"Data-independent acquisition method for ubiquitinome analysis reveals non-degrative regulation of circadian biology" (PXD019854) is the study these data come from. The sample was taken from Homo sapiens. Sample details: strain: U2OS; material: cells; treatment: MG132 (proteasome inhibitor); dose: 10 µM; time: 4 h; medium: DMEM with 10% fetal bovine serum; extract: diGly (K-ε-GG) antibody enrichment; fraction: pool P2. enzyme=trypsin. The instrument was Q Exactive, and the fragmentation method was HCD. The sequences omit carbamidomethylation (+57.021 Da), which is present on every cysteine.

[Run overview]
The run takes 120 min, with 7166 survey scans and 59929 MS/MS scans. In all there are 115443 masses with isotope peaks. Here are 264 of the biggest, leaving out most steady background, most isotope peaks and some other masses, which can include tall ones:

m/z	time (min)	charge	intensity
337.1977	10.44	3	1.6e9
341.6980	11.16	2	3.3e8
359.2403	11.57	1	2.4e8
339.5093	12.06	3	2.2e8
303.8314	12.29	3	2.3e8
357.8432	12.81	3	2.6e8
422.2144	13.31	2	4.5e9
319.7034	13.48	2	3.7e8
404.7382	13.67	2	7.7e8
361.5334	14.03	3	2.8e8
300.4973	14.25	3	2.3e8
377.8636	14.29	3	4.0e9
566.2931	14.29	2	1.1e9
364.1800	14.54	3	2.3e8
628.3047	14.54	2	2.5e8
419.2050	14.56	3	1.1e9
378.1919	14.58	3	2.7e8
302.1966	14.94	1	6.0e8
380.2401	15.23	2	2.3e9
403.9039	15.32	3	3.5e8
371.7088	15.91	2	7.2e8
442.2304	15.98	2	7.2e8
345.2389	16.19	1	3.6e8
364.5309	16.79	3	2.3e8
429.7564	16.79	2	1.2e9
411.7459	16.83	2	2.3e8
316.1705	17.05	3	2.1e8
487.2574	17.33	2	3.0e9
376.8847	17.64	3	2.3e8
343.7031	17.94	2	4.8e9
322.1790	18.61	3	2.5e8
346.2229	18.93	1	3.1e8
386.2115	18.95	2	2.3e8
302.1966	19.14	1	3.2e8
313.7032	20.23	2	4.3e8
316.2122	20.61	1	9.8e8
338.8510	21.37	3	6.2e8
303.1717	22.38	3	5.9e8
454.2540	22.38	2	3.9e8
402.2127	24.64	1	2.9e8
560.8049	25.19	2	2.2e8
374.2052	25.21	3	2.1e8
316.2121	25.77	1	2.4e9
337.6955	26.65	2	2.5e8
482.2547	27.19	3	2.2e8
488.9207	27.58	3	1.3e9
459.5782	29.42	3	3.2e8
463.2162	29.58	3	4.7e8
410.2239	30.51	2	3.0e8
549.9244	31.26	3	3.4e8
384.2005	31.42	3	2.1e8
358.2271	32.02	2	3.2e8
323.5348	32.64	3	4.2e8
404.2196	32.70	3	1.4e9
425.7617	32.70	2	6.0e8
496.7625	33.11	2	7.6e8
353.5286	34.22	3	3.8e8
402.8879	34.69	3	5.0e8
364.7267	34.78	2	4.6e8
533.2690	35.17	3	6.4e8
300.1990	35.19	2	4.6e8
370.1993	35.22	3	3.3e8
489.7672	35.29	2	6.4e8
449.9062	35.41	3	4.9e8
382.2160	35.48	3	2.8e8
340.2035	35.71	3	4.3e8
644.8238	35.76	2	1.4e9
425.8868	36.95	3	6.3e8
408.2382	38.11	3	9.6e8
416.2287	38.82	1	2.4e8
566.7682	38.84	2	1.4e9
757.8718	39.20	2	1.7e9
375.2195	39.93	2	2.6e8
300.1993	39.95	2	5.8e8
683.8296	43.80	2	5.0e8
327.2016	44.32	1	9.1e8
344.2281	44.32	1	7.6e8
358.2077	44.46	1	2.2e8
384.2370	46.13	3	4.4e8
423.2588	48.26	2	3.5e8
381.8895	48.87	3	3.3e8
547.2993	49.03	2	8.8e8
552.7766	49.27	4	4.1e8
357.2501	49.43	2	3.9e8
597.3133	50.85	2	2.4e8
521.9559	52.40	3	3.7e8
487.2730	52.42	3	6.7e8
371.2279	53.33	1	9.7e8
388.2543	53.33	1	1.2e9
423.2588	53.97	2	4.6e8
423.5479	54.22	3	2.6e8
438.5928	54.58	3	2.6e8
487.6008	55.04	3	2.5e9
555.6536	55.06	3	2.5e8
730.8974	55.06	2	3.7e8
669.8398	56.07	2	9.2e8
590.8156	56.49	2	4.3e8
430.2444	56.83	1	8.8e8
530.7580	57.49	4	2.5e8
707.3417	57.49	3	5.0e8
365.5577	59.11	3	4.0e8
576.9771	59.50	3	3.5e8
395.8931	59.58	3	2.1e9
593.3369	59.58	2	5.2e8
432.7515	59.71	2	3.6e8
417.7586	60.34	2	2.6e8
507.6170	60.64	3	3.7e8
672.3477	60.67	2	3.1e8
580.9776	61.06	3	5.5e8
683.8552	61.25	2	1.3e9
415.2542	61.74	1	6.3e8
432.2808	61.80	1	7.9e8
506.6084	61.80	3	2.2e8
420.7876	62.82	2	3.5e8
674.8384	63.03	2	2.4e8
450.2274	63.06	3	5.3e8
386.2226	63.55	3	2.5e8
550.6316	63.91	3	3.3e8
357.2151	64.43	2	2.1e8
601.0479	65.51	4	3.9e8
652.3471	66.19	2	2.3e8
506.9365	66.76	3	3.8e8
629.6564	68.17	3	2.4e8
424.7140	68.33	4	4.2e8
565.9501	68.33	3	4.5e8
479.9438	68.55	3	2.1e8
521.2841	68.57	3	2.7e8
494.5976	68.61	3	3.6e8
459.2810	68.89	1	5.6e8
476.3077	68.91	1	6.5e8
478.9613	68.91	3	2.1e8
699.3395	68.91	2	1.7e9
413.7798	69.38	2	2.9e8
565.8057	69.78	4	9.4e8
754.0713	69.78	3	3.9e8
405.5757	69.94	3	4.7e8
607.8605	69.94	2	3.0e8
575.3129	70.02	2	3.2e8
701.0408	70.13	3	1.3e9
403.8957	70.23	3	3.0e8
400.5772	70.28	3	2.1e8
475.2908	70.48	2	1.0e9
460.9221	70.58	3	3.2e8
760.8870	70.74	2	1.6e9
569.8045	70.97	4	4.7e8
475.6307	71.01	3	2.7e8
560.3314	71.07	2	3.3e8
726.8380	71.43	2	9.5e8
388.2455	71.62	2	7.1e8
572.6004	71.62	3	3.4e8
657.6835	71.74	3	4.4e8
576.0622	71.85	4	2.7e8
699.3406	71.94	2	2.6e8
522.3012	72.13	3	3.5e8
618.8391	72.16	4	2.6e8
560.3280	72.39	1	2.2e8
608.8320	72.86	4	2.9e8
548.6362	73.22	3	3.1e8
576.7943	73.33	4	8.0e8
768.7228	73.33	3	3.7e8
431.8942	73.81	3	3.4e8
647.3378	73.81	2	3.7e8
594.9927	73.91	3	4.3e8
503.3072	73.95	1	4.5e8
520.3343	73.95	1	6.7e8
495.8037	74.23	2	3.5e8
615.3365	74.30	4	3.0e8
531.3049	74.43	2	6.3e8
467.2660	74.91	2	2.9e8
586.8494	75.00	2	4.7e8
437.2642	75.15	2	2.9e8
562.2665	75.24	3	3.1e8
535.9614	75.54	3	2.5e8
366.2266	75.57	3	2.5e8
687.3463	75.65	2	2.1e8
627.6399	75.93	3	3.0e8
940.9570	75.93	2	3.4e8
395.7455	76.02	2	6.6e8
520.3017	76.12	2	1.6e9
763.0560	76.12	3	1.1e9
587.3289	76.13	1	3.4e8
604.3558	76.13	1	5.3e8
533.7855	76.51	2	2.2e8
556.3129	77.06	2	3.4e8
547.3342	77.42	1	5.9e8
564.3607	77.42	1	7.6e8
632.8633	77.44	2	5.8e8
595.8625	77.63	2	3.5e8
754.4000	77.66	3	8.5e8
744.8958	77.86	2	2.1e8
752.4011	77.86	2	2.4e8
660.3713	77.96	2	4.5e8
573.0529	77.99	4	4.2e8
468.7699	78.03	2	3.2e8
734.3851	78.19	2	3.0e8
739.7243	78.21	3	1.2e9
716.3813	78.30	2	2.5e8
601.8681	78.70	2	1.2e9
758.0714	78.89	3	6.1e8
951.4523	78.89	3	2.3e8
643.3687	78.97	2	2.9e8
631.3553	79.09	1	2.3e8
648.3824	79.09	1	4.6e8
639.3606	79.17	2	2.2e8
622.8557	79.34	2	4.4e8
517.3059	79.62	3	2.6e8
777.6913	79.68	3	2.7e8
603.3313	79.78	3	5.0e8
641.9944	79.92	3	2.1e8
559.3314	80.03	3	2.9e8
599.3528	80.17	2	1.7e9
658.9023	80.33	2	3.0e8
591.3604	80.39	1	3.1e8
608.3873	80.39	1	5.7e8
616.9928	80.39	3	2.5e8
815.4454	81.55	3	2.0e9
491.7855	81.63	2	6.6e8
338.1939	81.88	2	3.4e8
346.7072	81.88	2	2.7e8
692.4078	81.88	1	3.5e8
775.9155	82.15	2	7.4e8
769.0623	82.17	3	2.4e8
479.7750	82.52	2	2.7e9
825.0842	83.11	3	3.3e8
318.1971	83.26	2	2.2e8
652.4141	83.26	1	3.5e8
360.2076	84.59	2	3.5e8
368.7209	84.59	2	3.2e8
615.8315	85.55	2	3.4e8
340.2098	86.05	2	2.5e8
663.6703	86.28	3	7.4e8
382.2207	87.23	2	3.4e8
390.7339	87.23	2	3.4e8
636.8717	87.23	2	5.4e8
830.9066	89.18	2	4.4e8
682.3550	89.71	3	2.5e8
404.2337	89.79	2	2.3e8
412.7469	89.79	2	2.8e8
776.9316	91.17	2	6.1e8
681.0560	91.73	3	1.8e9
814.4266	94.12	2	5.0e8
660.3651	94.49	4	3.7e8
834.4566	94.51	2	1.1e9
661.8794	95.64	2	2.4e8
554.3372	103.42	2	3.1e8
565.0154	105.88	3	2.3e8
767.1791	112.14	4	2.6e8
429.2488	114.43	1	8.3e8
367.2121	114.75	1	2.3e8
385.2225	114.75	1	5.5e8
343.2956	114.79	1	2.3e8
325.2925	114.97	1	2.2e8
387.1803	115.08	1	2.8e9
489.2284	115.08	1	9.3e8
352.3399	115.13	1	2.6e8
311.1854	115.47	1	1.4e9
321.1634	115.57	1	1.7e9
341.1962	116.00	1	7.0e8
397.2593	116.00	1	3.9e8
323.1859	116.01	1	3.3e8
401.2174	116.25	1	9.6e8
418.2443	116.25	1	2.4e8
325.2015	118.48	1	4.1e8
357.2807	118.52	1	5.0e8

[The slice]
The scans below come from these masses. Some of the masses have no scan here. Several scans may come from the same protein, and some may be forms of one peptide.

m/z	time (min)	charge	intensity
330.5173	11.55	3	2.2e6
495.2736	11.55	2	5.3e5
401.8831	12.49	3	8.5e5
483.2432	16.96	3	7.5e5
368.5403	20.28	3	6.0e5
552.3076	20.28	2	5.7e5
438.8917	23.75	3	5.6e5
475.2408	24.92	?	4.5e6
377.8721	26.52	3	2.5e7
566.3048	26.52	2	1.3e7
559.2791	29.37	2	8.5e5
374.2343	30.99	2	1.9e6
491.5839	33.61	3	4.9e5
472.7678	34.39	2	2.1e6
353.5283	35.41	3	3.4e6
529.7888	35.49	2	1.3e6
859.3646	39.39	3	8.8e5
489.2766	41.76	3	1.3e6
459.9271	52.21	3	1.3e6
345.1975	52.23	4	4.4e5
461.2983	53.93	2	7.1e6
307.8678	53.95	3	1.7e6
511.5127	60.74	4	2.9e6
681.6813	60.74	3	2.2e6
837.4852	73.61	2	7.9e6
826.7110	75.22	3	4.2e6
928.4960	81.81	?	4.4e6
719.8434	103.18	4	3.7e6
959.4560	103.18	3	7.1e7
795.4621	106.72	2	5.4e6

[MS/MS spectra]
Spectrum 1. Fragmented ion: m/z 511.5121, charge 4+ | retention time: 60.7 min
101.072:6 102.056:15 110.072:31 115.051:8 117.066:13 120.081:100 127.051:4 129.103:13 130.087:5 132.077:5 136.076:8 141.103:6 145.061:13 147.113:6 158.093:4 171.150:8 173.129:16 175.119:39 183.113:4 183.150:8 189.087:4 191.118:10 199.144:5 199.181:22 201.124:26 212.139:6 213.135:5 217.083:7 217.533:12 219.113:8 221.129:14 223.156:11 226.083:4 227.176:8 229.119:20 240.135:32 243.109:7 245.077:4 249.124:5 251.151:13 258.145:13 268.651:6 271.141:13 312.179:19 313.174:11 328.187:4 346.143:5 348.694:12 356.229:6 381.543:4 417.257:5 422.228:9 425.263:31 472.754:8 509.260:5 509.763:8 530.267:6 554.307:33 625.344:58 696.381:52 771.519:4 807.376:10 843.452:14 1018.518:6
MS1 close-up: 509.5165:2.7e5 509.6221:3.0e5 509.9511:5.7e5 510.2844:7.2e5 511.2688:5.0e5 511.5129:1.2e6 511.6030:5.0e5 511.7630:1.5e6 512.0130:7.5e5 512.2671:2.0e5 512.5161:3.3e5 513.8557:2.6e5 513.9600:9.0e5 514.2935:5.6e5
Ions assigned:
175.119  y(1) +R
312.179  y(2) +H
425.263  y(3) +L
213.135  y(3)++
554.307  y(4) +E
625.344  y(5) +A
313.174  y(5)++
696.381  y(6) +A
348.694  y(6)++
843.452  y(7) +F
422.228  y(7)++
472.754  y(8)++ +T
530.267  y(9)++ +D
145.061  b(2) +GS
258.145  b(3) +I
158.093  y(1)-NH3
268.651  y(4)-H2O++
127.051  b(2)-H2O
240.135  b(3)-H2O
117.066  a(2)
173.129  SI-CO internal
183.113  SI-H2O internal
189.087  DT-CO internal
191.118  FA-CO internal
199.181  IL-CO internal
201.124  SI internal
217.083  DT internal
219.113  FA internal
221.129  TF-CO internal
223.156  LH-CO internal
227.176  IL internal
243.109  NQ internal
245.077  ED internal
249.124  TF internal
251.151  LH internal
356.229  LK(+114.04) internal
101.072  imm. Q
102.056  imm. E
110.072  imm. H
120.081  imm. F
Hits: {"GSILK(+114.04)NQEDTFAAELHR": "99%"}
From: Gamma-tubulin complex component 4 (TUBGCP4, Q9UGJ1)

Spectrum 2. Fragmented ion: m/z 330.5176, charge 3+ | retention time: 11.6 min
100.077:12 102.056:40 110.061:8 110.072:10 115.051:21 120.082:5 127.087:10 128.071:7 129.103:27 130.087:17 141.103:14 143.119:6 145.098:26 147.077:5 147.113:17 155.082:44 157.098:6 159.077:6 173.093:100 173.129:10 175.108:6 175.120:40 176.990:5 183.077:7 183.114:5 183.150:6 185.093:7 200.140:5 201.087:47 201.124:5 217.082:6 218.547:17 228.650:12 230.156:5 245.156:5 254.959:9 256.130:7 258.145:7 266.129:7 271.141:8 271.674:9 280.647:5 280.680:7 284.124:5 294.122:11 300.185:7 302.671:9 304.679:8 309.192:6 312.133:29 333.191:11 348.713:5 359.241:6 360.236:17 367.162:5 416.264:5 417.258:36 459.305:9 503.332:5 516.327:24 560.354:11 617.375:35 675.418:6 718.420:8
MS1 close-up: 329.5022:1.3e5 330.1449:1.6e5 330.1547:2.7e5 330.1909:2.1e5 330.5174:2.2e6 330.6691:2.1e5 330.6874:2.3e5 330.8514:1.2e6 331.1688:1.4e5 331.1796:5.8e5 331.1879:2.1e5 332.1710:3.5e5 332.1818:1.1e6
Ions assigned:
175.120  y(1) +R
417.258  y(2) +K(+114.04)
516.327  y(3) +V
617.375  y(4) +T
309.192  y(4)++
718.420  y(5) +T
201.087  b(2) +AE
300.185  y(4)-H2O++
183.077  b(2)-H2O
173.093  a(2)
102.056  imm. E
Hits: {"AEATTVK(+114.04)R": "99%"}
From: HMG domain-containing protein 4 (HMGXB4, Q9UGU5)

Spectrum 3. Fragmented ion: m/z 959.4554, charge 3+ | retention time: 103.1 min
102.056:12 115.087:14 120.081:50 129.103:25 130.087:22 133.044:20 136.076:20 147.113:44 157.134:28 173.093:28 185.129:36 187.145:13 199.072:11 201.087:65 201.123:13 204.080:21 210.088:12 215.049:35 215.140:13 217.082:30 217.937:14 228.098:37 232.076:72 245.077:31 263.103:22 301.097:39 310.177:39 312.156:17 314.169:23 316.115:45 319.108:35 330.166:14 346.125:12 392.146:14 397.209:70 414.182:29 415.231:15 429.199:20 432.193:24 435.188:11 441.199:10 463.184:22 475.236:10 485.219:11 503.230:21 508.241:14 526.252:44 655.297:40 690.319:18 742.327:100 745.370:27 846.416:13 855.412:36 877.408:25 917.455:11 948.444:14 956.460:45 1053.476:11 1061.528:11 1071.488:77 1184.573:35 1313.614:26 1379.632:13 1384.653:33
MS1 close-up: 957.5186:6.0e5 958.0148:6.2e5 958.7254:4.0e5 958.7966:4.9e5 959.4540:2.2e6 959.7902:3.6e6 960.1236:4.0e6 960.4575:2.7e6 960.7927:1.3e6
Ions assigned:
147.113  y(1) +K
310.177  y(2) +Y
397.209  y(3) +S
526.252  y(4) +E
655.297  y(5) +E
742.327  y(6) +S
855.412  y(7) +L
956.460  y(8) +T
1071.488  y(9) +D
1184.573  y(10) +L
1313.614  y(11) +E
1384.653  y(12) +A
232.076  b(2) +AC
319.108  b(3) +S
432.193  b(4) +L
503.230  b(5) +A
745.370  b(6) +K(+114.04)
846.416  b(7) +T
917.455  b(8) +A
1379.632  b(12)
690.319  b(12)++
129.103  y(1)-H2O
130.087  y(1)-NH3
508.241  y(4)-H2O
1053.476  y(9)-H2O
301.097  b(3)-H2O
414.182  b(4)-H2O
485.219  b(5)-H2O
204.080  a(2)
475.236  a(5)
157.134  LA-CO internal
173.093  TA internal
185.129  LA internal
187.145  TL-CO internal
199.072  DT-H2O internal
201.087  EA internal
201.123  SL internal
215.140  TL internal
217.082  DT internal
245.077  DE internal
263.103  FD internal
312.156  LDT-H2O internal
316.115  DEA internal
330.166  LDT internal
346.125  SEE internal
392.146  FDE internal
415.231  AK(+114.04)T internal
429.199  DEAI internal
435.188  TAFD internal
463.184  AFDE internal
102.056  imm. E
120.081  imm. F
133.044  imm. C(cam)
136.076  imm. Y
Hits: {"ACSLAK(+114.04)TAFDEAIAELDTLSEESYK": "99%"}
From: 14-3-3 protein zeta/delta (YWHAZ, P63104)

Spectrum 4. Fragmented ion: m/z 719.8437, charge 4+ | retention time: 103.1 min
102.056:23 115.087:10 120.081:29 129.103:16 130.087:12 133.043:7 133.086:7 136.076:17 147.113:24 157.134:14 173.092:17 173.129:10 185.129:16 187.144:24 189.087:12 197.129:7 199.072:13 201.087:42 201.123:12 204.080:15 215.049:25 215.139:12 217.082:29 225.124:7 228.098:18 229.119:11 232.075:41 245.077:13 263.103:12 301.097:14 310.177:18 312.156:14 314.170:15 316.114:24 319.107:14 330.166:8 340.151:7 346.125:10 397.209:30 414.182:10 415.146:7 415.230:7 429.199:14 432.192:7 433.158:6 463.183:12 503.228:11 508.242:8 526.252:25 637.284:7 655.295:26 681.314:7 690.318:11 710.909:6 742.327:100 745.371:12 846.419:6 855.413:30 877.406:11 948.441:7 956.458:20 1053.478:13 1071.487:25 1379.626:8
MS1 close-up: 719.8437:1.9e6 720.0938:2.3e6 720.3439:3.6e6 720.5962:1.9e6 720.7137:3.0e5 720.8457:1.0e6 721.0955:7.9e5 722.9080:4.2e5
The same neutral mass as scan 3, in a different charge state and at about the same time. Shared peaks include scan 3's y(2), y(3), y(4), y(5), y(6), y(7), y(8) and y(9).
Ions assigned:
147.113  y(1) +K
310.177  y(2) +Y
397.209  y(3) +S
526.252  y(4) +E
655.295  y(5) +E
742.327  y(6) +S
855.413  y(7) +L
956.458  y(8) +T
1071.487  y(9) +D
232.075  b(2) +AC
319.107  b(3) +S
432.192  b(4) +L
503.228  b(5) +A
745.371  b(6) +K(+114.04)
846.419  b(7) +T
1379.626  b(12)
690.318  b(12)++
129.103  y(1)-H2O
130.087  y(1)-NH3
508.242  y(4)-H2O
637.284  y(5)-H2O
1053.478  y(9)-H2O
301.097  b(3)-H2O
414.182  b(4)-H2O
681.314  b(12)-H2O++
204.080  a(2)
157.134  LA-CO internal
173.092  TA internal
173.129  SL-CO internal
185.129  LA internal
187.144  TL-CO internal
189.087  DT-CO internal
197.129  TL-H2O internal
199.072  DT-H2O internal
201.087  EA internal
201.123  SL internal
215.139  TL internal
217.082  DT internal
229.119  LD internal
245.077  DE internal
263.103  FD internal
312.156  LDT-H2O internal
314.170  EAI internal
316.114  DEA internal
330.166  LDT internal
346.125  SEE internal
415.230  AK(+114.04)T internal
429.199  DEAI internal
433.158  SEES internal
463.183  AFDE internal
102.056  imm. E
120.081  imm. F
133.043  imm. C(cam)
136.076  imm. Y
Hits: {"ACSLAK(+114.04)TAFDEAIAELDTLSEESYK": "99%"}
From: 14-3-3 protein zeta/delta (YWHAZ, P63104)

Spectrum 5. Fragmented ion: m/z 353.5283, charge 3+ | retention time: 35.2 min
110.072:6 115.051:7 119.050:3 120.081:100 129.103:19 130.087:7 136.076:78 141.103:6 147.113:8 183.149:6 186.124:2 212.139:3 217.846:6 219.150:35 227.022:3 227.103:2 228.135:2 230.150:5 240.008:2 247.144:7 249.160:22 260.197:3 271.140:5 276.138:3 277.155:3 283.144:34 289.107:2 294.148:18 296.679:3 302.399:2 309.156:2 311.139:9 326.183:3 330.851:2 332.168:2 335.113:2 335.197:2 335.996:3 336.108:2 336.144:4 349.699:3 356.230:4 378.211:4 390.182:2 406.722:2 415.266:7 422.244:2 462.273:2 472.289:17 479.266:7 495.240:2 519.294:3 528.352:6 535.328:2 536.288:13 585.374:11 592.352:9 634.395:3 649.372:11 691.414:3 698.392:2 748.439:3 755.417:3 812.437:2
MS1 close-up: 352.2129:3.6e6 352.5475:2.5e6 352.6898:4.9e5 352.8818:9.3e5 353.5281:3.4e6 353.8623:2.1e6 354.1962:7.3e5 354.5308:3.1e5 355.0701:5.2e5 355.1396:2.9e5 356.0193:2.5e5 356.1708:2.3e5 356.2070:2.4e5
Ions assigned:
147.113  y(1) +K
294.148  y(2) +M(+15.99)
536.288  y(3) +K(+114.04)
649.372  y(4) +L
812.437  y(5) +Y
406.722  y(5)++
247.144  b(2) +VF
129.103  y(1)-H2O
130.087  y(1)-NH3
230.150  y(2)-CH4SO
276.138  y(2)-H2O
472.289  y(3)-CH4SO
585.374  y(4)-CH4SO
748.439  y(5)-CH4SO
219.150  a(2)
249.160  YL-CO internal
277.155  YL internal
283.144  FY-CO internal
311.139  FY internal
356.230  LK(+114.04) internal
390.182  K(+114.04)M(+15.99) internal
519.294  YLK(+114.04) internal
120.081  imm. F
136.076  imm. Y
Hits: {"VFYLK(+114.04)M(+15.99)K": "99%"}
From: 14-3-3 protein zeta/delta (YWHAZ, P63104) (or a close relative)

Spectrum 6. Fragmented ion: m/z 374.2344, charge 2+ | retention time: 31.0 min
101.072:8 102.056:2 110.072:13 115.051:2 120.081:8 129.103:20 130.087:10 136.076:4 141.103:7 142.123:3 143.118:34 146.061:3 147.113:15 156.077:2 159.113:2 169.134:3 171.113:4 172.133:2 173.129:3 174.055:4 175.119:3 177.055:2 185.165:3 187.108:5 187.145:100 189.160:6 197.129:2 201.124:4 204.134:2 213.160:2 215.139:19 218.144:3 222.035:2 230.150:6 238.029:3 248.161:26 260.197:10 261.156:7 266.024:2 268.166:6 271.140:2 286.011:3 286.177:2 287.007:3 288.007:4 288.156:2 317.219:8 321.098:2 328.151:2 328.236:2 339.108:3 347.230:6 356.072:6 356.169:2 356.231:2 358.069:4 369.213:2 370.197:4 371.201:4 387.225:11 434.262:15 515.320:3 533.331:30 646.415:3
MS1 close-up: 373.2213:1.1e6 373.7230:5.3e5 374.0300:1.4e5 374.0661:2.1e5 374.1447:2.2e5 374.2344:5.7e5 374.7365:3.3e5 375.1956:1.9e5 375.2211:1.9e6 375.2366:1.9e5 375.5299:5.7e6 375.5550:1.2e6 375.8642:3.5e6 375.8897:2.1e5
Ions assigned:
147.113  y(1) +K
248.161  y(2) +T
347.230  y(3) +V
434.262  y(4) +S
533.331  y(5) +V
646.415  y(6) +L
215.139  b(2) +TL
129.103  y(1)-H2O
130.087  y(1)-NH3
230.150  y(2)-H2O
515.320  y(5)-H2O
197.129  b(2)-H2O
187.145  a(2)
159.113  VS-CO internal
173.129  VT-CO internal
185.165  LV-CO internal
187.108  VS internal
201.124  VT internal
213.160  LV internal
268.166  VSV-H2O internal
286.177  VSV internal
288.156  SVT internal
387.225  VSVT internal
Hits: {"TLVSVTK": "95%"}
From: Heat shock protein HSP 90-alpha (HSP90AA1, P07900) (or a close relative)

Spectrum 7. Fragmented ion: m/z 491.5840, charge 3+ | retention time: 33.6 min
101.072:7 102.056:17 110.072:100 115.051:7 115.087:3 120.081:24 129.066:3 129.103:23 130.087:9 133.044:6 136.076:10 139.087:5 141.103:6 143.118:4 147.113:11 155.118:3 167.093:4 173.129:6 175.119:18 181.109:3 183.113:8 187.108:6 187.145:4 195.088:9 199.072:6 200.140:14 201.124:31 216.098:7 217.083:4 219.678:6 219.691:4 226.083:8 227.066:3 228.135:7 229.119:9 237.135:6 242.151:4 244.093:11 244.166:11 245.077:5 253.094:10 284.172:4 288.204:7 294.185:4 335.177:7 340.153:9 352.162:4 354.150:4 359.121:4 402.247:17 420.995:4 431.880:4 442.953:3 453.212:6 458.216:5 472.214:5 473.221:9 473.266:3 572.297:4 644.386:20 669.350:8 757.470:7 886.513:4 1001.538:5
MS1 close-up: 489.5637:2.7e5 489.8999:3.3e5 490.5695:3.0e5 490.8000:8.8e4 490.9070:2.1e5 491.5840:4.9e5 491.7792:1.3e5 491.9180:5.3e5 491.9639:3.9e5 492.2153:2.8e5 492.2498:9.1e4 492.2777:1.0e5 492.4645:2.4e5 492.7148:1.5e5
Ions assigned:
175.119  y(1) +R
288.204  y(2) +L
402.247  y(3) +N
644.386  y(4) +K(+114.04)
757.470  y(5) +I
886.513  y(6) +E
1001.538  y(7) +D
229.119  b(2) +VE
201.124  a(2)
359.121  NED internal
102.056  imm. E
Hits: {"VENEDEIK(+114.04)NLR": "99%"}
From: LON peptidase N-terminal domain and RING finger protein 1 (LONRF1, Q17RB8)

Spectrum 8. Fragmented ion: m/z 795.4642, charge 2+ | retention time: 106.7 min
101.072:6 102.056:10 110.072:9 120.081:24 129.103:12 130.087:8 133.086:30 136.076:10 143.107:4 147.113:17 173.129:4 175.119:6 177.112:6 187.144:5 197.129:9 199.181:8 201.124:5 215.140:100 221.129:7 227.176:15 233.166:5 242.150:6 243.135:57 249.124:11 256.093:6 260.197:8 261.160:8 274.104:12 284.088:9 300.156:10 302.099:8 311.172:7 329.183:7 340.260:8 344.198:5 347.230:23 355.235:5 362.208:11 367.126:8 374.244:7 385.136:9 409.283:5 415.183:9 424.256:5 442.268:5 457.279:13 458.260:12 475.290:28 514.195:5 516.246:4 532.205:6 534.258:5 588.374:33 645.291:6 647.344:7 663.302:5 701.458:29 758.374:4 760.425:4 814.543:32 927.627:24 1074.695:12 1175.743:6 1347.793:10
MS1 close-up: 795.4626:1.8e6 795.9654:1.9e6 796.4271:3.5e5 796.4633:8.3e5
Ions assigned:
147.113  y(1) +K
260.197  y(2) +L
347.230  y(3) +S
475.290  y(4) +Q
588.374  y(5) +I
701.458  y(6) +L
814.543  y(7) +L
927.627  y(8) +L
1074.695  y(9) +F
1175.743  y(10) +T
1347.793  y(12) +GD
243.135  b(2) +LE
300.156  b(3) +G
415.183  b(4) +D
663.302  b(6) +TF
129.103  y(1)-H2O
130.087  y(1)-NH3
457.279  y(4)-H2O
458.260  y(4)-NH3
645.291  b(6)-H2O
758.374  b(7)-H2O
215.140  a(2)
173.129  SL-CO internal
199.181  LL-CO internal
201.124  SL internal
221.129  TF-CO internal
227.176  LL internal
233.166  FL-CO internal
242.150  IQ internal
249.124  TF internal
256.093  GDT-H2O internal
261.160  FL internal
274.104  GDT internal
284.088  EGD-H2O internal
302.099  EGD internal
311.172  IQS-H2O internal
329.183  IQS internal
340.260  LLL internal
344.198  TFL-H2O internal
355.235  LIQ internal
362.208  TFL internal
374.244  FLL internal
442.268  LIQS internal
101.072  imm. Q
102.056  imm. E
120.081  imm. F
Hits: {"LEGDTFLLLIQSLK": "99%"}
From: Sperm-associated antigen 1 (SPAG1, Q07617)

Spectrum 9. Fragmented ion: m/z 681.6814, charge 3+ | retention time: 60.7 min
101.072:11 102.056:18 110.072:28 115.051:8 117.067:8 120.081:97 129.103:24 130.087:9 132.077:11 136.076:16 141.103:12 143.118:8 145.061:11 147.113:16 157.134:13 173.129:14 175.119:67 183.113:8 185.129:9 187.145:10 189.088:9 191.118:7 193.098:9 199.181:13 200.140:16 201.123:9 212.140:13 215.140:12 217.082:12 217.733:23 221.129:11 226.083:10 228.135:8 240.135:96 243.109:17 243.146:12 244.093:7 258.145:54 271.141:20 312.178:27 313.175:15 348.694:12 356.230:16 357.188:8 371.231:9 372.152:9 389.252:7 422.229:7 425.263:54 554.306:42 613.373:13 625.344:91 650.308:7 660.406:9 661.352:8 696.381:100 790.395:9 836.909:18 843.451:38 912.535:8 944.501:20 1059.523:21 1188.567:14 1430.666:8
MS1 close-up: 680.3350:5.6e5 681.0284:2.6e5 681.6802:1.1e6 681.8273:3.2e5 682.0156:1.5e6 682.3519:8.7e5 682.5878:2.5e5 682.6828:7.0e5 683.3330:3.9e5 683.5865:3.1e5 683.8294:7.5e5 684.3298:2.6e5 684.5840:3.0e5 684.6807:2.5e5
The same neutral mass as scan 1, at another charge and at about the same time. Recurring here: that scan's y(3), y(4), y(5), y(5)++, y(6), y(6)++, y(7) and y(7)++.
Ions assigned:
175.119  y(1) +R
312.178  y(2) +H
425.263  y(3) +L
554.306  y(4) +E
625.344  y(5) +A
313.175  y(5)++
696.381  y(6) +A
348.694  y(6)++
843.451  y(7) +F
422.229  y(7)++
944.501  y(8) +T
1059.523  y(9) +D
1188.567  y(10) +E
1430.666  y(12) +NQ
836.909  y(13)++ +K(+114.04)
145.061  b(2) +GS
258.145  b(3) +I
371.231  b(4) +L
613.373  b(5) +K(+114.04)
650.308  y(11)-NH3++
240.135  b(3)-H2O
117.067  a(2)
173.129  SI-CO internal
183.113  SI-H2O internal
189.088  DT-CO internal
201.123  SI internal
217.082  DT internal
243.109  NQ internal
356.230  LK(+114.04) internal
357.188  K(+114.04)N internal
372.152  NQE internal
101.072  imm. Q
102.056  imm. E
110.072  imm. H
120.081  imm. F
Hits: {"GSILK(+114.04)NQEDTFAAELHR": "99%"}
From: Gamma-tubulin complex component 4 (TUBGCP4, Q9UGJ1)

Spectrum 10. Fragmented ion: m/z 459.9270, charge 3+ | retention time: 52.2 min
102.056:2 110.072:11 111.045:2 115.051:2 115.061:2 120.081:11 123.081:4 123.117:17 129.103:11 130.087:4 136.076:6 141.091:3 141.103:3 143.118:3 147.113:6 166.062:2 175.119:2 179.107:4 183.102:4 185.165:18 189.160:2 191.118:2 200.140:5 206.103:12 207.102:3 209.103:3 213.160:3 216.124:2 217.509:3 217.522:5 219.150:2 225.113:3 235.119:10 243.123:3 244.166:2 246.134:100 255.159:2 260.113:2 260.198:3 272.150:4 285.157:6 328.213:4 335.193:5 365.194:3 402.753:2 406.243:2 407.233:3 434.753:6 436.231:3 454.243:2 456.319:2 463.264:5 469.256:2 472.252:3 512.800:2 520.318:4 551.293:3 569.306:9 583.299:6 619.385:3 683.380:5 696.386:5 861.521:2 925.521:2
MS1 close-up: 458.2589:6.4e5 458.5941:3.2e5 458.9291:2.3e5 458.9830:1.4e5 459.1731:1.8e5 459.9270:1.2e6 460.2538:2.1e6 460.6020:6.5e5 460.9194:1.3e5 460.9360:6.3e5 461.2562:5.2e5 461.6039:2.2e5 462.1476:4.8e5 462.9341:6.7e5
Ions assigned:
147.113  y(1) +K
335.193  y(3) +TS
472.252  y(4) +H
569.306  y(5) +P
285.157  y(5)++
365.194  b(3) +NLH
183.102  b(3)++
436.231  b(4) +A
583.299  b(5) +F
696.386  b(6) +L
129.103  y(1)-H2O
130.087  y(1)-NH3
454.243  y(4)-H2O
551.293  y(5)-H2O
925.521  y(8)-NH3
463.264  y(8)-NH3++
200.140  a(2)
469.256  LHAF internal
110.072  imm. H
120.081  imm. F
Hits: {"NLHAFLIPHTSK": "99%"}
From: Protein WWC2 (WWC2, Q6AWC2)

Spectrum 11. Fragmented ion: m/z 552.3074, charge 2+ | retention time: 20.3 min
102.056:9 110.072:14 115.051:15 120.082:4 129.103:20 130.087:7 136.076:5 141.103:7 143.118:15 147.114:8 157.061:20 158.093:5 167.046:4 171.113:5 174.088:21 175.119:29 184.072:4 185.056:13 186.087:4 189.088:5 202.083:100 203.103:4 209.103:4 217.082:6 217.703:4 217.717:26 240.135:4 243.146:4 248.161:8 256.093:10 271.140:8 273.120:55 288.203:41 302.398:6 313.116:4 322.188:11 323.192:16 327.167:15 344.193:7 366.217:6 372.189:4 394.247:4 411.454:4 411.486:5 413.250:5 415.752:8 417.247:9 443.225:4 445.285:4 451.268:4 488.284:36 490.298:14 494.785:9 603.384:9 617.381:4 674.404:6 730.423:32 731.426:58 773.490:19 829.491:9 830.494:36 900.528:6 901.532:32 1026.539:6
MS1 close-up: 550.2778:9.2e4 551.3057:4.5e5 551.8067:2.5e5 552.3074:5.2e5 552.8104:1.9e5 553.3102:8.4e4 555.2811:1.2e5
Ions assigned:
147.114  y(1) +K
248.161  y(2) +T
490.298  y(3) +K(+114.04)
603.384  y(4) +L
773.490  y(6) +GL
202.083  b(2) +NS
129.103  y(1)-H2O
130.087  y(1)-NH3
184.072  b(2)-H2O
185.056  b(2)-NH3
313.116  b(3)-H2O
174.088  a(2)
102.056  imm. E
Hits: {"NSEGLLK(+114.04)TK": "99%"}
From: Beclin 1-associated autophagy-related key regulator (ATG14, Q6ZNE5)

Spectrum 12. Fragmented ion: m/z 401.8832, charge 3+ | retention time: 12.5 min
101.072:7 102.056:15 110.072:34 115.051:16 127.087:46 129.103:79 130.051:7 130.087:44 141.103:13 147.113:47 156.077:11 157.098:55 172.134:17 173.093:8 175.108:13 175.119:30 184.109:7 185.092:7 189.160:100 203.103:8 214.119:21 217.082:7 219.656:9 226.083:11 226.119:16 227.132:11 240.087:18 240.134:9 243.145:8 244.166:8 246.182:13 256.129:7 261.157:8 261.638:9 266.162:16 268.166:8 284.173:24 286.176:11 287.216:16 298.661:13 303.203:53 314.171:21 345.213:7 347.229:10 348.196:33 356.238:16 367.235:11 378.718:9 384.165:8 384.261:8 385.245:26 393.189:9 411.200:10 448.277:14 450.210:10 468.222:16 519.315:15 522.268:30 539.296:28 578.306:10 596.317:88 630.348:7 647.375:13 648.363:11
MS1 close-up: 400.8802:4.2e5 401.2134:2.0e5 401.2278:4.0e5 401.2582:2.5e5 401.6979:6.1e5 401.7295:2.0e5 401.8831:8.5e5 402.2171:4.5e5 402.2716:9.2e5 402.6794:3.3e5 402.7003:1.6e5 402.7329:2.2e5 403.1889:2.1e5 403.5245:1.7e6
Ions assigned:
147.113  y(1) +K
246.182  y(2) +V
347.229  y(3) +T
448.277  y(4) +T
519.315  y(5) +A
648.363  y(6) +E
129.103  y(1)-H2O
130.087  y(1)-NH3
630.348  y(6)-H2O
226.083  b(2)-NH3
468.222  b(3)-NH3
101.072  a(1)
102.056  imm. E
Hits: {"QNK(+114.04)AEATTVK": "98%"}
From: HMG domain-containing protein 4 (HMGXB4, Q9UGU5)

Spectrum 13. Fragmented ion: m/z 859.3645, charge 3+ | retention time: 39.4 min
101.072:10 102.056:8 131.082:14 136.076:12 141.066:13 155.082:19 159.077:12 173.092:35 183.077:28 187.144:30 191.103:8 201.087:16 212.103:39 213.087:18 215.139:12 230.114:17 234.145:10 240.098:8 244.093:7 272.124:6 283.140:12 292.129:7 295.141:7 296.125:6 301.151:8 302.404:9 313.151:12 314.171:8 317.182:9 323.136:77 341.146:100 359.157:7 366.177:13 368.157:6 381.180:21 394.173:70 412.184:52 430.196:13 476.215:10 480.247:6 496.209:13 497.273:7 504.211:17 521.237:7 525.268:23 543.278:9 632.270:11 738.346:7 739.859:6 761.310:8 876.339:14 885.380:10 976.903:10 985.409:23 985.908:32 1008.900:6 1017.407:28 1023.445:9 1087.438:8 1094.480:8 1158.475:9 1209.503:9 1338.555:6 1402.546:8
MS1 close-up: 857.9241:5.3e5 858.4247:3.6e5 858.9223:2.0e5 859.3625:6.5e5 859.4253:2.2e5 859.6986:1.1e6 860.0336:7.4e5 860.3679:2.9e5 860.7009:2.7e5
Ions assigned:
234.145  y(2) +SK
381.180  y(3) +M(+15.99)
496.209  y(4) +D
738.346  y(5) +K(+114.04)
885.380  y(6) +M(+15.99)
1087.438  y(8) +SD
1158.475  y(9) +A
1402.546  y(11) +ED
1017.407  y(16)++
201.087  b(2) +EA
359.157  b(4) +GT
430.196  b(5) +A
543.278  b(6) +L
317.182  y(3)-CH4SO
1023.445  y(8)-CH4SO
1094.480  y(9)-CH4SO
1209.503  y(10)-CH4SO
1338.555  y(11)-CH4SO
985.409  y(16)-CH4SO++
1008.900  y(16)-NH3++
183.077  b(2)-H2O
240.098  b(3)-H2O
341.146  b(4)-H2O
412.184  b(5)-H2O
525.268  b(6)-H2O
102.056  a(1)
173.092  a(2)
230.114  a(3)
131.082  GT-CO internal
141.066  GT-H2O internal
159.077  GT internal
213.087  PD internal
244.093  DQ internal
292.129  QY internal
301.151  AGTA internal
504.211  PDQY internal
632.270  PDQYQ internal
761.310  PDQYQE internal
101.072  imm. Q
136.076  imm. Y
985.908  y(16)-CH4SO++ isotope
Hits: {"EAGTALPDQYQEDASDM(+15.99)K(+114.04)DM(+15.99)SK": "99%"}
From: Suppressor of IKBKE 1 (SIKE1, Q9BRV8)

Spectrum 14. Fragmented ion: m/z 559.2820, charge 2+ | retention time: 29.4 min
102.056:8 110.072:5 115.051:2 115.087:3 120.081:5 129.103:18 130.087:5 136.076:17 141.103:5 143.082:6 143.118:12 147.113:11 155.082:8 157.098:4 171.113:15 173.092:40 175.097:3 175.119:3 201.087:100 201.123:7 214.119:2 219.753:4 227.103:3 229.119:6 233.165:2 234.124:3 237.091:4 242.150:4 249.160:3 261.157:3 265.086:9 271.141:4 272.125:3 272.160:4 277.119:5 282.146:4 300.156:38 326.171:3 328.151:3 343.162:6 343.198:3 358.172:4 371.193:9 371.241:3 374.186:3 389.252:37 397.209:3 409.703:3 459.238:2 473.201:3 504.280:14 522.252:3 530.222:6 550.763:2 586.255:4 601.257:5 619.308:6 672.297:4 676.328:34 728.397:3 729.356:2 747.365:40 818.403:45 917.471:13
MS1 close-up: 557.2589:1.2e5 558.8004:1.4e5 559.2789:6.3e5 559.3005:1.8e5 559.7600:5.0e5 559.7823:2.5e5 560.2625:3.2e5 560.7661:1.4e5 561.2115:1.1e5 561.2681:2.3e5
Ions assigned:
147.113  y(1) +K
389.252  y(2) +K(+114.04)
504.280  y(3) +D
619.308  y(4) +D
676.328  y(5) +G
747.365  y(6) +A
374.186  y(6)++
818.403  y(7) +A
409.703  y(7)++
917.471  y(8) +V
459.238  y(8)++
201.087  b(2) +AE
300.156  b(3) +V
371.193  b(4) +A
129.103  y(1)-H2O
130.087  y(1)-NH3
371.241  y(2)-H2O
729.356  y(6)-H2O
282.146  b(3)-H2O
173.092  a(2)
272.160  a(3)
343.198  a(4)
550.763  precursor-NH3++
115.087  AA-CO internal
143.082  AA internal
143.118  VA-CO internal
171.113  VA internal
201.123  EV-CO internal
229.119  EV internal
242.150  VAA internal
358.172  DK(+114.04) internal
473.201  DDK(+114.04) internal
530.222  GDDK(+114.04) internal
102.056  imm. E
Hits: {"AEVAAGDDK(+114.04)K": "90%"}
From: 14-3-3 protein zeta/delta (YWHAZ, P63104)

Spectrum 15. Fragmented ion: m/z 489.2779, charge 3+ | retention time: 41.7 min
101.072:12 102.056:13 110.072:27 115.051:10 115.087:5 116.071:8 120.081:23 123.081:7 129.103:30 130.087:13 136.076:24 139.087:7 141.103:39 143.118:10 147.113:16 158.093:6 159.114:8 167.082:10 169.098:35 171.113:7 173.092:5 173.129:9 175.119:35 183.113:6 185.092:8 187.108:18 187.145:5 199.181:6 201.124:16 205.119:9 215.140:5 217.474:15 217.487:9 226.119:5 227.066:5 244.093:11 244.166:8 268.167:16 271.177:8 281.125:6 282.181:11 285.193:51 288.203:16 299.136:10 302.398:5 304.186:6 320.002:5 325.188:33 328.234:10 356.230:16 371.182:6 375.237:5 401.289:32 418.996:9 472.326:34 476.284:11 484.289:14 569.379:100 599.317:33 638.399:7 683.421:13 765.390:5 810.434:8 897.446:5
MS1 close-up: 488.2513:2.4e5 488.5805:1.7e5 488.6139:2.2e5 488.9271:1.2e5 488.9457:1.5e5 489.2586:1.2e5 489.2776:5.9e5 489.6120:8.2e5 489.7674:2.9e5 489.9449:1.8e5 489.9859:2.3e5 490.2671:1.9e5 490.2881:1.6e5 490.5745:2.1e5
Ions assigned:
175.119  y(1) +R
288.203  y(2) +I
401.289  y(3) +I
472.326  y(4) +A
569.379  y(5) +P
285.193  y(5)++
683.421  y(6) +N
356.230  b(2) +K(+114.04)L
484.289  b(3) +Q
599.317  b(4) +D
897.446  b(7) +PSN
158.093  y(1)-NH3
271.177  y(2)-NH3
765.390  b(6)-H2O
328.234  a(2)
281.125  PSN-H2O internal
282.181  PAI internal
299.136  PSN internal
101.072  imm. Q
Hits: {"K(+114.04)LQDPSNPAIIR": "99%"}
From: Putative RRN3-like protein RRN3P2 (RRN3P2, A6NIE6) (or a close relative)

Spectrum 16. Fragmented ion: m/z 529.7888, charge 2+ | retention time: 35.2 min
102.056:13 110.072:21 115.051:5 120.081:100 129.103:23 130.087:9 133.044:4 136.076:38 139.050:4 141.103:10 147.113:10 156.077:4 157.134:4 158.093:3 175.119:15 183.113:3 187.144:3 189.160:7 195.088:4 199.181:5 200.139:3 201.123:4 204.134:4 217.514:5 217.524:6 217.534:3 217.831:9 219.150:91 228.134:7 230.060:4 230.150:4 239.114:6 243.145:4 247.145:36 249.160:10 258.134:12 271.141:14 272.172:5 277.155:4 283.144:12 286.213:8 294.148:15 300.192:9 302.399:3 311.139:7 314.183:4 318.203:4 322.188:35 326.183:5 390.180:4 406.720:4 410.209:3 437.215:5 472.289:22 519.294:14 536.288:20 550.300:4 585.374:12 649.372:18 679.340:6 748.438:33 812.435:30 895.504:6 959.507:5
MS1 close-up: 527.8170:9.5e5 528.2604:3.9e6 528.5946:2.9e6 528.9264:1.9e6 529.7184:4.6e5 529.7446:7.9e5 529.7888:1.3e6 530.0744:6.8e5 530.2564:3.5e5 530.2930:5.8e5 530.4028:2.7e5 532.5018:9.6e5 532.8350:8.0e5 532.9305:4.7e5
The same neutral mass as scan 5, in a different charge state and at about the same time. Shared peaks include scan 5's b(2), y(1), y(2), y(3), y(4), y(5) and y(5)++.
Ions assigned:
147.113  y(1) +K
294.148  y(2) +M(+15.99)
536.288  y(3) +K(+114.04)
649.372  y(4) +L
812.435  y(5) +Y
406.720  y(5)++
959.507  y(6) +F
247.145  b(2) +VF
410.209  b(3) +Y
129.103  y(1)-H2O
130.087  y(1)-NH3
230.150  y(2)-CH4SO
472.289  y(3)-CH4SO
585.374  y(4)-CH4SO
748.438  y(5)-CH4SO
895.504  y(6)-CH4SO
219.150  a(2)
249.160  YL-CO internal
277.155  YL internal
283.144  FY-CO internal
311.139  FY internal
390.180  K(+114.04)M(+15.99) internal
519.294  YLK(+114.04) internal
120.081  imm. F
136.076  imm. Y
Hits: {"VFYLK(+114.04)M(+15.99)K": "99%"}
From: 14-3-3 protein zeta/delta (YWHAZ, P63104) (or a close relative)

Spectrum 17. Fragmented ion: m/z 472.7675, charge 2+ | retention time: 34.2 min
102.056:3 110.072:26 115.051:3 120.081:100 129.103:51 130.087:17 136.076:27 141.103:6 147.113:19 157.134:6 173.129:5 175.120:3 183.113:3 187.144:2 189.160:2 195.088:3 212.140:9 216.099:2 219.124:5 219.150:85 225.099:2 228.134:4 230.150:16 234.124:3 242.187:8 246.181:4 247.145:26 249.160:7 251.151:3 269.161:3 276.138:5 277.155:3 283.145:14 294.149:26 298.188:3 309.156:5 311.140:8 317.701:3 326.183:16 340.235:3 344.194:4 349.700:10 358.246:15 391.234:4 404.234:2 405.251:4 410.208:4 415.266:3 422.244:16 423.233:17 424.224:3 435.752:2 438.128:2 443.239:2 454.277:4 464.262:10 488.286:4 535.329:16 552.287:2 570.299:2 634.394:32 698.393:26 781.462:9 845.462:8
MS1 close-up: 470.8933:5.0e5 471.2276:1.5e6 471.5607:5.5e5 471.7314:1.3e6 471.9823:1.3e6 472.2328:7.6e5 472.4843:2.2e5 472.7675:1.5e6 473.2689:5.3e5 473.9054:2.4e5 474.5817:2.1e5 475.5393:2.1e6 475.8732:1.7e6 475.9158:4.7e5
Relative to scan 16, the neutral mass is about 114.04 Da lighter. Shared peaks include scan 16's b(2), b(3), y(1) and y(2). Shifted by that mass, divided by the ion's charge: scan 16's y(3) to 422.244, y(4) to 535.329, y(5) to 698.393, y(5)++ to 349.700, y(6) to 845.462.
Ions assigned:
147.113  y(1) +K
294.149  y(2) +M(+15.99)
422.244  y(3) +K
535.329  y(4) +L
698.393  y(5) +Y
349.700  y(5)++
845.462  y(6) +F
423.233  y(6)++
247.145  b(2) +VF
410.208  b(3) +Y
129.103  y(1)-H2O
130.087  y(1)-NH3
230.150  y(2)-CH4SO
276.138  y(2)-H2O
358.246  y(3)-CH4SO
404.234  y(3)-H2O
634.394  y(5)-CH4SO
317.701  y(5)-CH4SO++
781.462  y(6)-CH4SO
391.234  y(6)-CH4SO++
219.150  a(2)
242.187  LK internal
249.160  YL-CO internal
277.155  YL internal
283.145  FY-CO internal
311.140  FY internal
405.251  YLK internal
424.224  FYL internal
552.287  YLKM(+15.99) internal
120.081  imm. F
136.076  imm. Y
Hits: {"VFYLKM(+15.99)K": "99%"}
From: 14-3-3 protein zeta/delta (YWHAZ, P63104) (or a close relative)

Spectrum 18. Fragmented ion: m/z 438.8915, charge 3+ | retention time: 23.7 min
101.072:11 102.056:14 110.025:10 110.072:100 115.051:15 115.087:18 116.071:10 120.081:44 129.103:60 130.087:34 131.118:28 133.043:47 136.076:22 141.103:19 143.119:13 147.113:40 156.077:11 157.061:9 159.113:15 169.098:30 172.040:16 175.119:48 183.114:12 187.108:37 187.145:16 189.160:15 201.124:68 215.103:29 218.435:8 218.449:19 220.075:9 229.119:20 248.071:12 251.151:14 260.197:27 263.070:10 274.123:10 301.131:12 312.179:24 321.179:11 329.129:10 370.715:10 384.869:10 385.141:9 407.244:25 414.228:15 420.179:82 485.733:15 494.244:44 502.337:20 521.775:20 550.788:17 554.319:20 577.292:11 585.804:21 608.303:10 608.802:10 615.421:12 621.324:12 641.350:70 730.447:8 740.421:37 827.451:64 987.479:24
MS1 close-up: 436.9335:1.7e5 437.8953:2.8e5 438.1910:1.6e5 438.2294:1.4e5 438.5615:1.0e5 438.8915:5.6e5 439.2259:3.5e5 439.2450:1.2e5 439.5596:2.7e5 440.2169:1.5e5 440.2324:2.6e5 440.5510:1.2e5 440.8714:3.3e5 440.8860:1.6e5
Ions assigned:
175.119  y(1) +R
312.179  y(2) +H
554.319  y(3) +K(+114.04)
641.350  y(4) +S
321.179  y(4)++
740.421  y(5) +V
370.715  y(5)++
827.451  y(6) +S
414.228  y(6)++
987.479  y(7) +C
494.244  y(7)++
550.788  y(8)++ +L
608.303  y(9)++ +D
215.103  b(2) +VD
485.733  y(7)-NH3++
187.108  a(2)
110.072  imm. H
133.043  imm. C(cam)
608.802  y(9)++ isotope
Hits: {"VDLCSVSK(+114.04)HR": "99%"}
From: Protein WWC2 (WWC2, Q6AWC2)

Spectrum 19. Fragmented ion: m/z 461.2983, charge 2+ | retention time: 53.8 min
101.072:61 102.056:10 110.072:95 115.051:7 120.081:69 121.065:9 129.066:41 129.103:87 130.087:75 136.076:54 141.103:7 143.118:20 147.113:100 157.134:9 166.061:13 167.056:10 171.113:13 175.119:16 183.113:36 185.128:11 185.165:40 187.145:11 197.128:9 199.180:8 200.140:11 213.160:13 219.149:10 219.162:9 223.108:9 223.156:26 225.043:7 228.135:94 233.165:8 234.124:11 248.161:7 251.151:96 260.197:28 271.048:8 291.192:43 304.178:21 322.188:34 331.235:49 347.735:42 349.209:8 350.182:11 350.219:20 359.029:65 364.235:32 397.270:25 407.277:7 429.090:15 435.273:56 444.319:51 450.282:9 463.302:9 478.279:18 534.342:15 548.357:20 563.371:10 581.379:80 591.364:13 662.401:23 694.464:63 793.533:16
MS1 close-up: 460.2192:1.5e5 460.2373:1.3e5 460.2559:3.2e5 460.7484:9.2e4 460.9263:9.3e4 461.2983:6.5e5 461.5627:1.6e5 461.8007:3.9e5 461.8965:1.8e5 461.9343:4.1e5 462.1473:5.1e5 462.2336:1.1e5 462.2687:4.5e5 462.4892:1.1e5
Ions assigned:
147.113  y(1) +K
331.235  y(3) +LA
444.319  y(4) +L
581.379  y(5) +H
291.192  y(5)++
694.464  y(6) +L
347.735  y(6)++
228.135  b(2) +VQ
478.279  b(4) +LH
591.364  b(5) +L
129.103  y(1)-H2O
130.087  y(1)-NH3
200.140  a(2)
450.282  a(4)
563.371  a(5)
364.235  LHL internal
435.273  HLLA internal
101.072  imm. Q
110.072  imm. H
Hits: {"VQLHLLAK": "85%", "other": "15%"}
From: Coiled-coil domain-containing protein 73 (CCDC73, Q6ZRK6)

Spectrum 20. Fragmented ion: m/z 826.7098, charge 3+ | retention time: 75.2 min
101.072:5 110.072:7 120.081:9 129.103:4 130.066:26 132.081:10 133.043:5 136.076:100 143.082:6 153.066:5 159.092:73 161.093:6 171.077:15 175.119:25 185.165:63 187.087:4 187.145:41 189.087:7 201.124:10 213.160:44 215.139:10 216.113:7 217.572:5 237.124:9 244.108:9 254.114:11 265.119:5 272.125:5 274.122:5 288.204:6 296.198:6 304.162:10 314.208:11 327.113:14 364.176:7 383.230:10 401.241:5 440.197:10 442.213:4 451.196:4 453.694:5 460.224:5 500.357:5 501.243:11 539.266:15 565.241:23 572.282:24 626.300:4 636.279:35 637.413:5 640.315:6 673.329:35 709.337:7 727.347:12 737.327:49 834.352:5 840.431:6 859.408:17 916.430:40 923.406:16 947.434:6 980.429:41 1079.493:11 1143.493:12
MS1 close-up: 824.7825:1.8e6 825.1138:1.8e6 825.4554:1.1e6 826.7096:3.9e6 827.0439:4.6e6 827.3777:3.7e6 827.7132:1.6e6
Ions assigned:
175.119  y(1) +R
304.162  y(2) +E
451.196  y(3) +M(+15.99)
565.241  y(4) +N
636.279  y(5) +A
737.327  y(6) +T
923.406  y(7) +W
980.429  y(8) +G
1143.493  y(9) +Y
213.160  b(2) +LV
314.208  b(3) +T
401.241  b(4) +S
834.352  b(7) +P(+15.99)CC
947.434  b(8) +I
501.243  y(4)-CH4SO
274.122  y(4)-H2O++
572.282  y(5)-CH4SO
673.329  y(6)-CH4SO
859.408  y(7)-CH4SO
453.694  y(7)-NH3++
916.430  y(8)-CH4SO
1079.493  y(9)-CH4SO
296.198  b(3)-H2O
383.230  b(4)-H2O
185.165  a(2)
161.093  TS-CO internal
171.077  TS-H2O internal
189.087  TS internal
201.124  VT internal
216.113  GW-CO internal
237.124  TY-CO internal
244.108  GW internal
265.119  TY internal
133.043  imm. C(cam)
136.076  imm. Y
159.092  imm. W
Hits: {"LVTSP(+15.99)CCIVTSTYGWTANM(+15.99)ER": "90%"}
From: Heat shock protein HSP 90-alpha (HSP90AA1, P07900)

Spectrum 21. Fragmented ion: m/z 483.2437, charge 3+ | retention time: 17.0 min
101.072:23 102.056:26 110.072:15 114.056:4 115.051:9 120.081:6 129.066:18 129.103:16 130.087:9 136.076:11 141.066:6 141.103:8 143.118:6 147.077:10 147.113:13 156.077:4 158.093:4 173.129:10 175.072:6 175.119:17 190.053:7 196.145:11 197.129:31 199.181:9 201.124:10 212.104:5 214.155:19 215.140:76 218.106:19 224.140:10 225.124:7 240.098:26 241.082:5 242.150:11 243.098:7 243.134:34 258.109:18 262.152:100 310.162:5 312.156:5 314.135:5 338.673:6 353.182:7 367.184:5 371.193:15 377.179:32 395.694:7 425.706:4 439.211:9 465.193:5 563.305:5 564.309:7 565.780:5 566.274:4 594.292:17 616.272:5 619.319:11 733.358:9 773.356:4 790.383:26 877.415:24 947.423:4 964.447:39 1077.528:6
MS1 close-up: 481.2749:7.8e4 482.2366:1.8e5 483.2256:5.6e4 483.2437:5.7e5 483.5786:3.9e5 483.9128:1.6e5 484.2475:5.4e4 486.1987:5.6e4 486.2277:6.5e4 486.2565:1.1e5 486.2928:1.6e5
Ions assigned:
175.119  y(1) +R
262.152  y(2) +S
377.179  y(3) +D
619.319  y(4) +K(+114.04)
310.162  y(4)++
733.358  y(5) +N
367.184  y(5)++
790.383  y(6) +G
395.694  y(6)++
877.415  y(7) +S
439.211  y(7)++
964.447  y(8) +S
1077.528  y(9) +L
243.134  b(2) +LE
371.193  b(3) +Q
158.093  y(1)-NH3
773.356  y(6)-NH3
947.423  y(8)-NH3
594.292  y(10)-H2O++
225.124  b(2)-H2O
353.182  b(3)-H2O
215.140  a(2)
147.077  SS-CO internal
173.129  LS-CO internal
175.072  SS internal
201.124  LS internal
214.155  QL-CO internal
240.098  EQ-H2O internal
242.150  QL internal
258.109  EQ internal
101.072  imm. Q
102.056  imm. E
Hits: {"LEQLSSGNK(+114.04)DSR": "99%"}
From: CCAAT/enhancer-binding protein zeta (CEBPZ, Q03701)

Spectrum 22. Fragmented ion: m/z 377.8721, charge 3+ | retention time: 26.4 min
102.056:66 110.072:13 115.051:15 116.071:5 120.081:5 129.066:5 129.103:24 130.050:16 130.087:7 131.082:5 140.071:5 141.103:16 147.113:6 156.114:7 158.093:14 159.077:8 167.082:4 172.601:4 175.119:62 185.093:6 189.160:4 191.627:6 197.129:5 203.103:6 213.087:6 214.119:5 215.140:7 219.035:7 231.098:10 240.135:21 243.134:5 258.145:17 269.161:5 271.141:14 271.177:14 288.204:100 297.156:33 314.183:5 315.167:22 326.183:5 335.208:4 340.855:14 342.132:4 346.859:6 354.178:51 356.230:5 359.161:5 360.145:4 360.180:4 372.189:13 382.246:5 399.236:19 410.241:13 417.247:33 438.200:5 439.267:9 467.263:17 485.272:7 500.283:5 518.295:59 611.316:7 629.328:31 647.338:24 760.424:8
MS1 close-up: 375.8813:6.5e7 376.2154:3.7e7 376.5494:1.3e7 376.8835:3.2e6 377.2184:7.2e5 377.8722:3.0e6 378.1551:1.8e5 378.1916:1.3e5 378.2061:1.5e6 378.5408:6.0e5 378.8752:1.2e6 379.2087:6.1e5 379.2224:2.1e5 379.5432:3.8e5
Ions assigned:
175.119  y(1) +R
288.204  y(2) +L
417.247  y(3) +E
518.295  y(4) +T
647.338  y(5) +E
760.424  y(6) +I
372.189  b(2) +EK(+114.04)
485.272  b(3) +I
158.093  y(1)-NH3
271.177  y(2)-NH3
399.236  y(3)-H2O
500.283  y(4)-H2O
629.328  y(5)-H2O
315.167  y(5)-H2O++
354.178  b(2)-H2O
467.263  b(3)-H2O
102.056  a(1)
203.103  ET-CO internal
213.087  ET-H2O internal
215.140  IE-CO internal
231.098  ET internal
243.134  IE internal
356.230  K(+114.04)I internal
Hits: {"EK(+114.04)IETELR": "98%"}
From: 14-3-3 protein zeta/delta (YWHAZ, P63104)

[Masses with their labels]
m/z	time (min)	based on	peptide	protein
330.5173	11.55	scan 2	AEATTVK(+114.04)R	HMGXB4
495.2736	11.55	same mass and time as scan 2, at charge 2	AEATTVK(+114.04)R	HMGXB4
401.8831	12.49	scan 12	QNK(+114.04)AEATTVK	HMGXB4
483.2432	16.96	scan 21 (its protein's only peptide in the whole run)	LEQLSSGNK(+114.04)DSR	CEBPZ (rests on one peptide)
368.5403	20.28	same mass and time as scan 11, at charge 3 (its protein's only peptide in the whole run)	NSEGLLK(+114.04)TK	ATG14 (rests on one peptide)
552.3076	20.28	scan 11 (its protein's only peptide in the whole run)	NSEGLLK(+114.04)TK	ATG14 (rests on one peptide)
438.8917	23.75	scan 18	VDLCSVSK(+114.04)HR	WWC2
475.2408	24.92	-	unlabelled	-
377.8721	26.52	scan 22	EK(+114.04)IETELR	YWHAZ
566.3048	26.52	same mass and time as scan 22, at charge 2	EK(+114.04)IETELR	YWHAZ
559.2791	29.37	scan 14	AEVAAGDDK(+114.04)K	YWHAZ
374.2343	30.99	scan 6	TLVSVTK	HSP90AA1 (or a close relative)
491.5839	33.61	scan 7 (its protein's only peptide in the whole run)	VENEDEIK(+114.04)NLR	LONRF1 (rests on one peptide)
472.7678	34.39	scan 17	VFYLKM(+15.99)K	YWHAZ (or a close relative)
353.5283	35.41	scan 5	VFYLK(+114.04)M(+15.99)K	YWHAZ (or a close relative)
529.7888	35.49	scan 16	VFYLK(+114.04)M(+15.99)K	YWHAZ (or a close relative)
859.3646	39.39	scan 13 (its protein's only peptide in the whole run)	EAGTALPDQYQEDASDM(+15.99)K(+114.04)DM(+15.99)SK	SIKE1 (rests on one peptide)
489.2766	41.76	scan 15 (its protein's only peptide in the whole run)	K(+114.04)LQDPSNPAIIR	RRN3P2 (or a close relative) (rests on one peptide)
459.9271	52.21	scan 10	NLHAFLIPHTSK	WWC2
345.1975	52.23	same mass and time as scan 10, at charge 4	NLHAFLIPHTSK	WWC2
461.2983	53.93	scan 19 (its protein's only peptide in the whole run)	VQLHLLAK	CCDC73 (rests on one peptide)
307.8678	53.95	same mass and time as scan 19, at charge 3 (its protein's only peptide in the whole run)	VQLHLLAK	CCDC73 (rests on one peptide)
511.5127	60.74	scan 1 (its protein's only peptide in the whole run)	GSILK(+114.04)NQEDTFAAELHR	TUBGCP4 (rests on one peptide)
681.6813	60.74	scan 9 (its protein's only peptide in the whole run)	GSILK(+114.04)NQEDTFAAELHR	TUBGCP4 (rests on one peptide)
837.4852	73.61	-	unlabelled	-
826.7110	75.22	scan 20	LVTSP(+15.99)CCIVTSTYGWTANM(+15.99)ER	HSP90AA1
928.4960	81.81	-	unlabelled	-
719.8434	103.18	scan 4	ACSLAK(+114.04)TAFDEAIAELDTLSEESYK	YWHAZ
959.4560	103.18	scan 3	ACSLAK(+114.04)TAFDEAIAELDTLSEESYK	YWHAZ
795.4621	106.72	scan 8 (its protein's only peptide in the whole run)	LEGDTFLLLIQSLK	SPAG1 (rests on one peptide)

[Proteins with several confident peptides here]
- Scans 2 and 12: 2 peptides of HMG domain-containing protein 4 (HMGXB4, Q9UGU5). These scans cover residues 467-477 of its 601 residues.
- Scans 3, 4, 5, 14, 16, 17 and 22: 4 peptides of 14-3-3 protein zeta/delta (YWHAZ, P63104). These scans cover residues 84-91, 116-122, 130-139 and 188-212 of its 245 residues. 1 of the peptides could also come from a close relative.
- Scans 6 and 20: 2 peptides of Heat shock protein HSP 90-alpha (HSP90AA1, P07900). These scans cover residues 540-546 and 592-612 of its 732 residues. 1 of the peptides could also come from a close relative.
- Scans 10 and 18: 2 peptides of Protein WWC2 (WWC2, Q6AWC2). These scans cover residues 724-735 and 786-795 of its 1192 residues.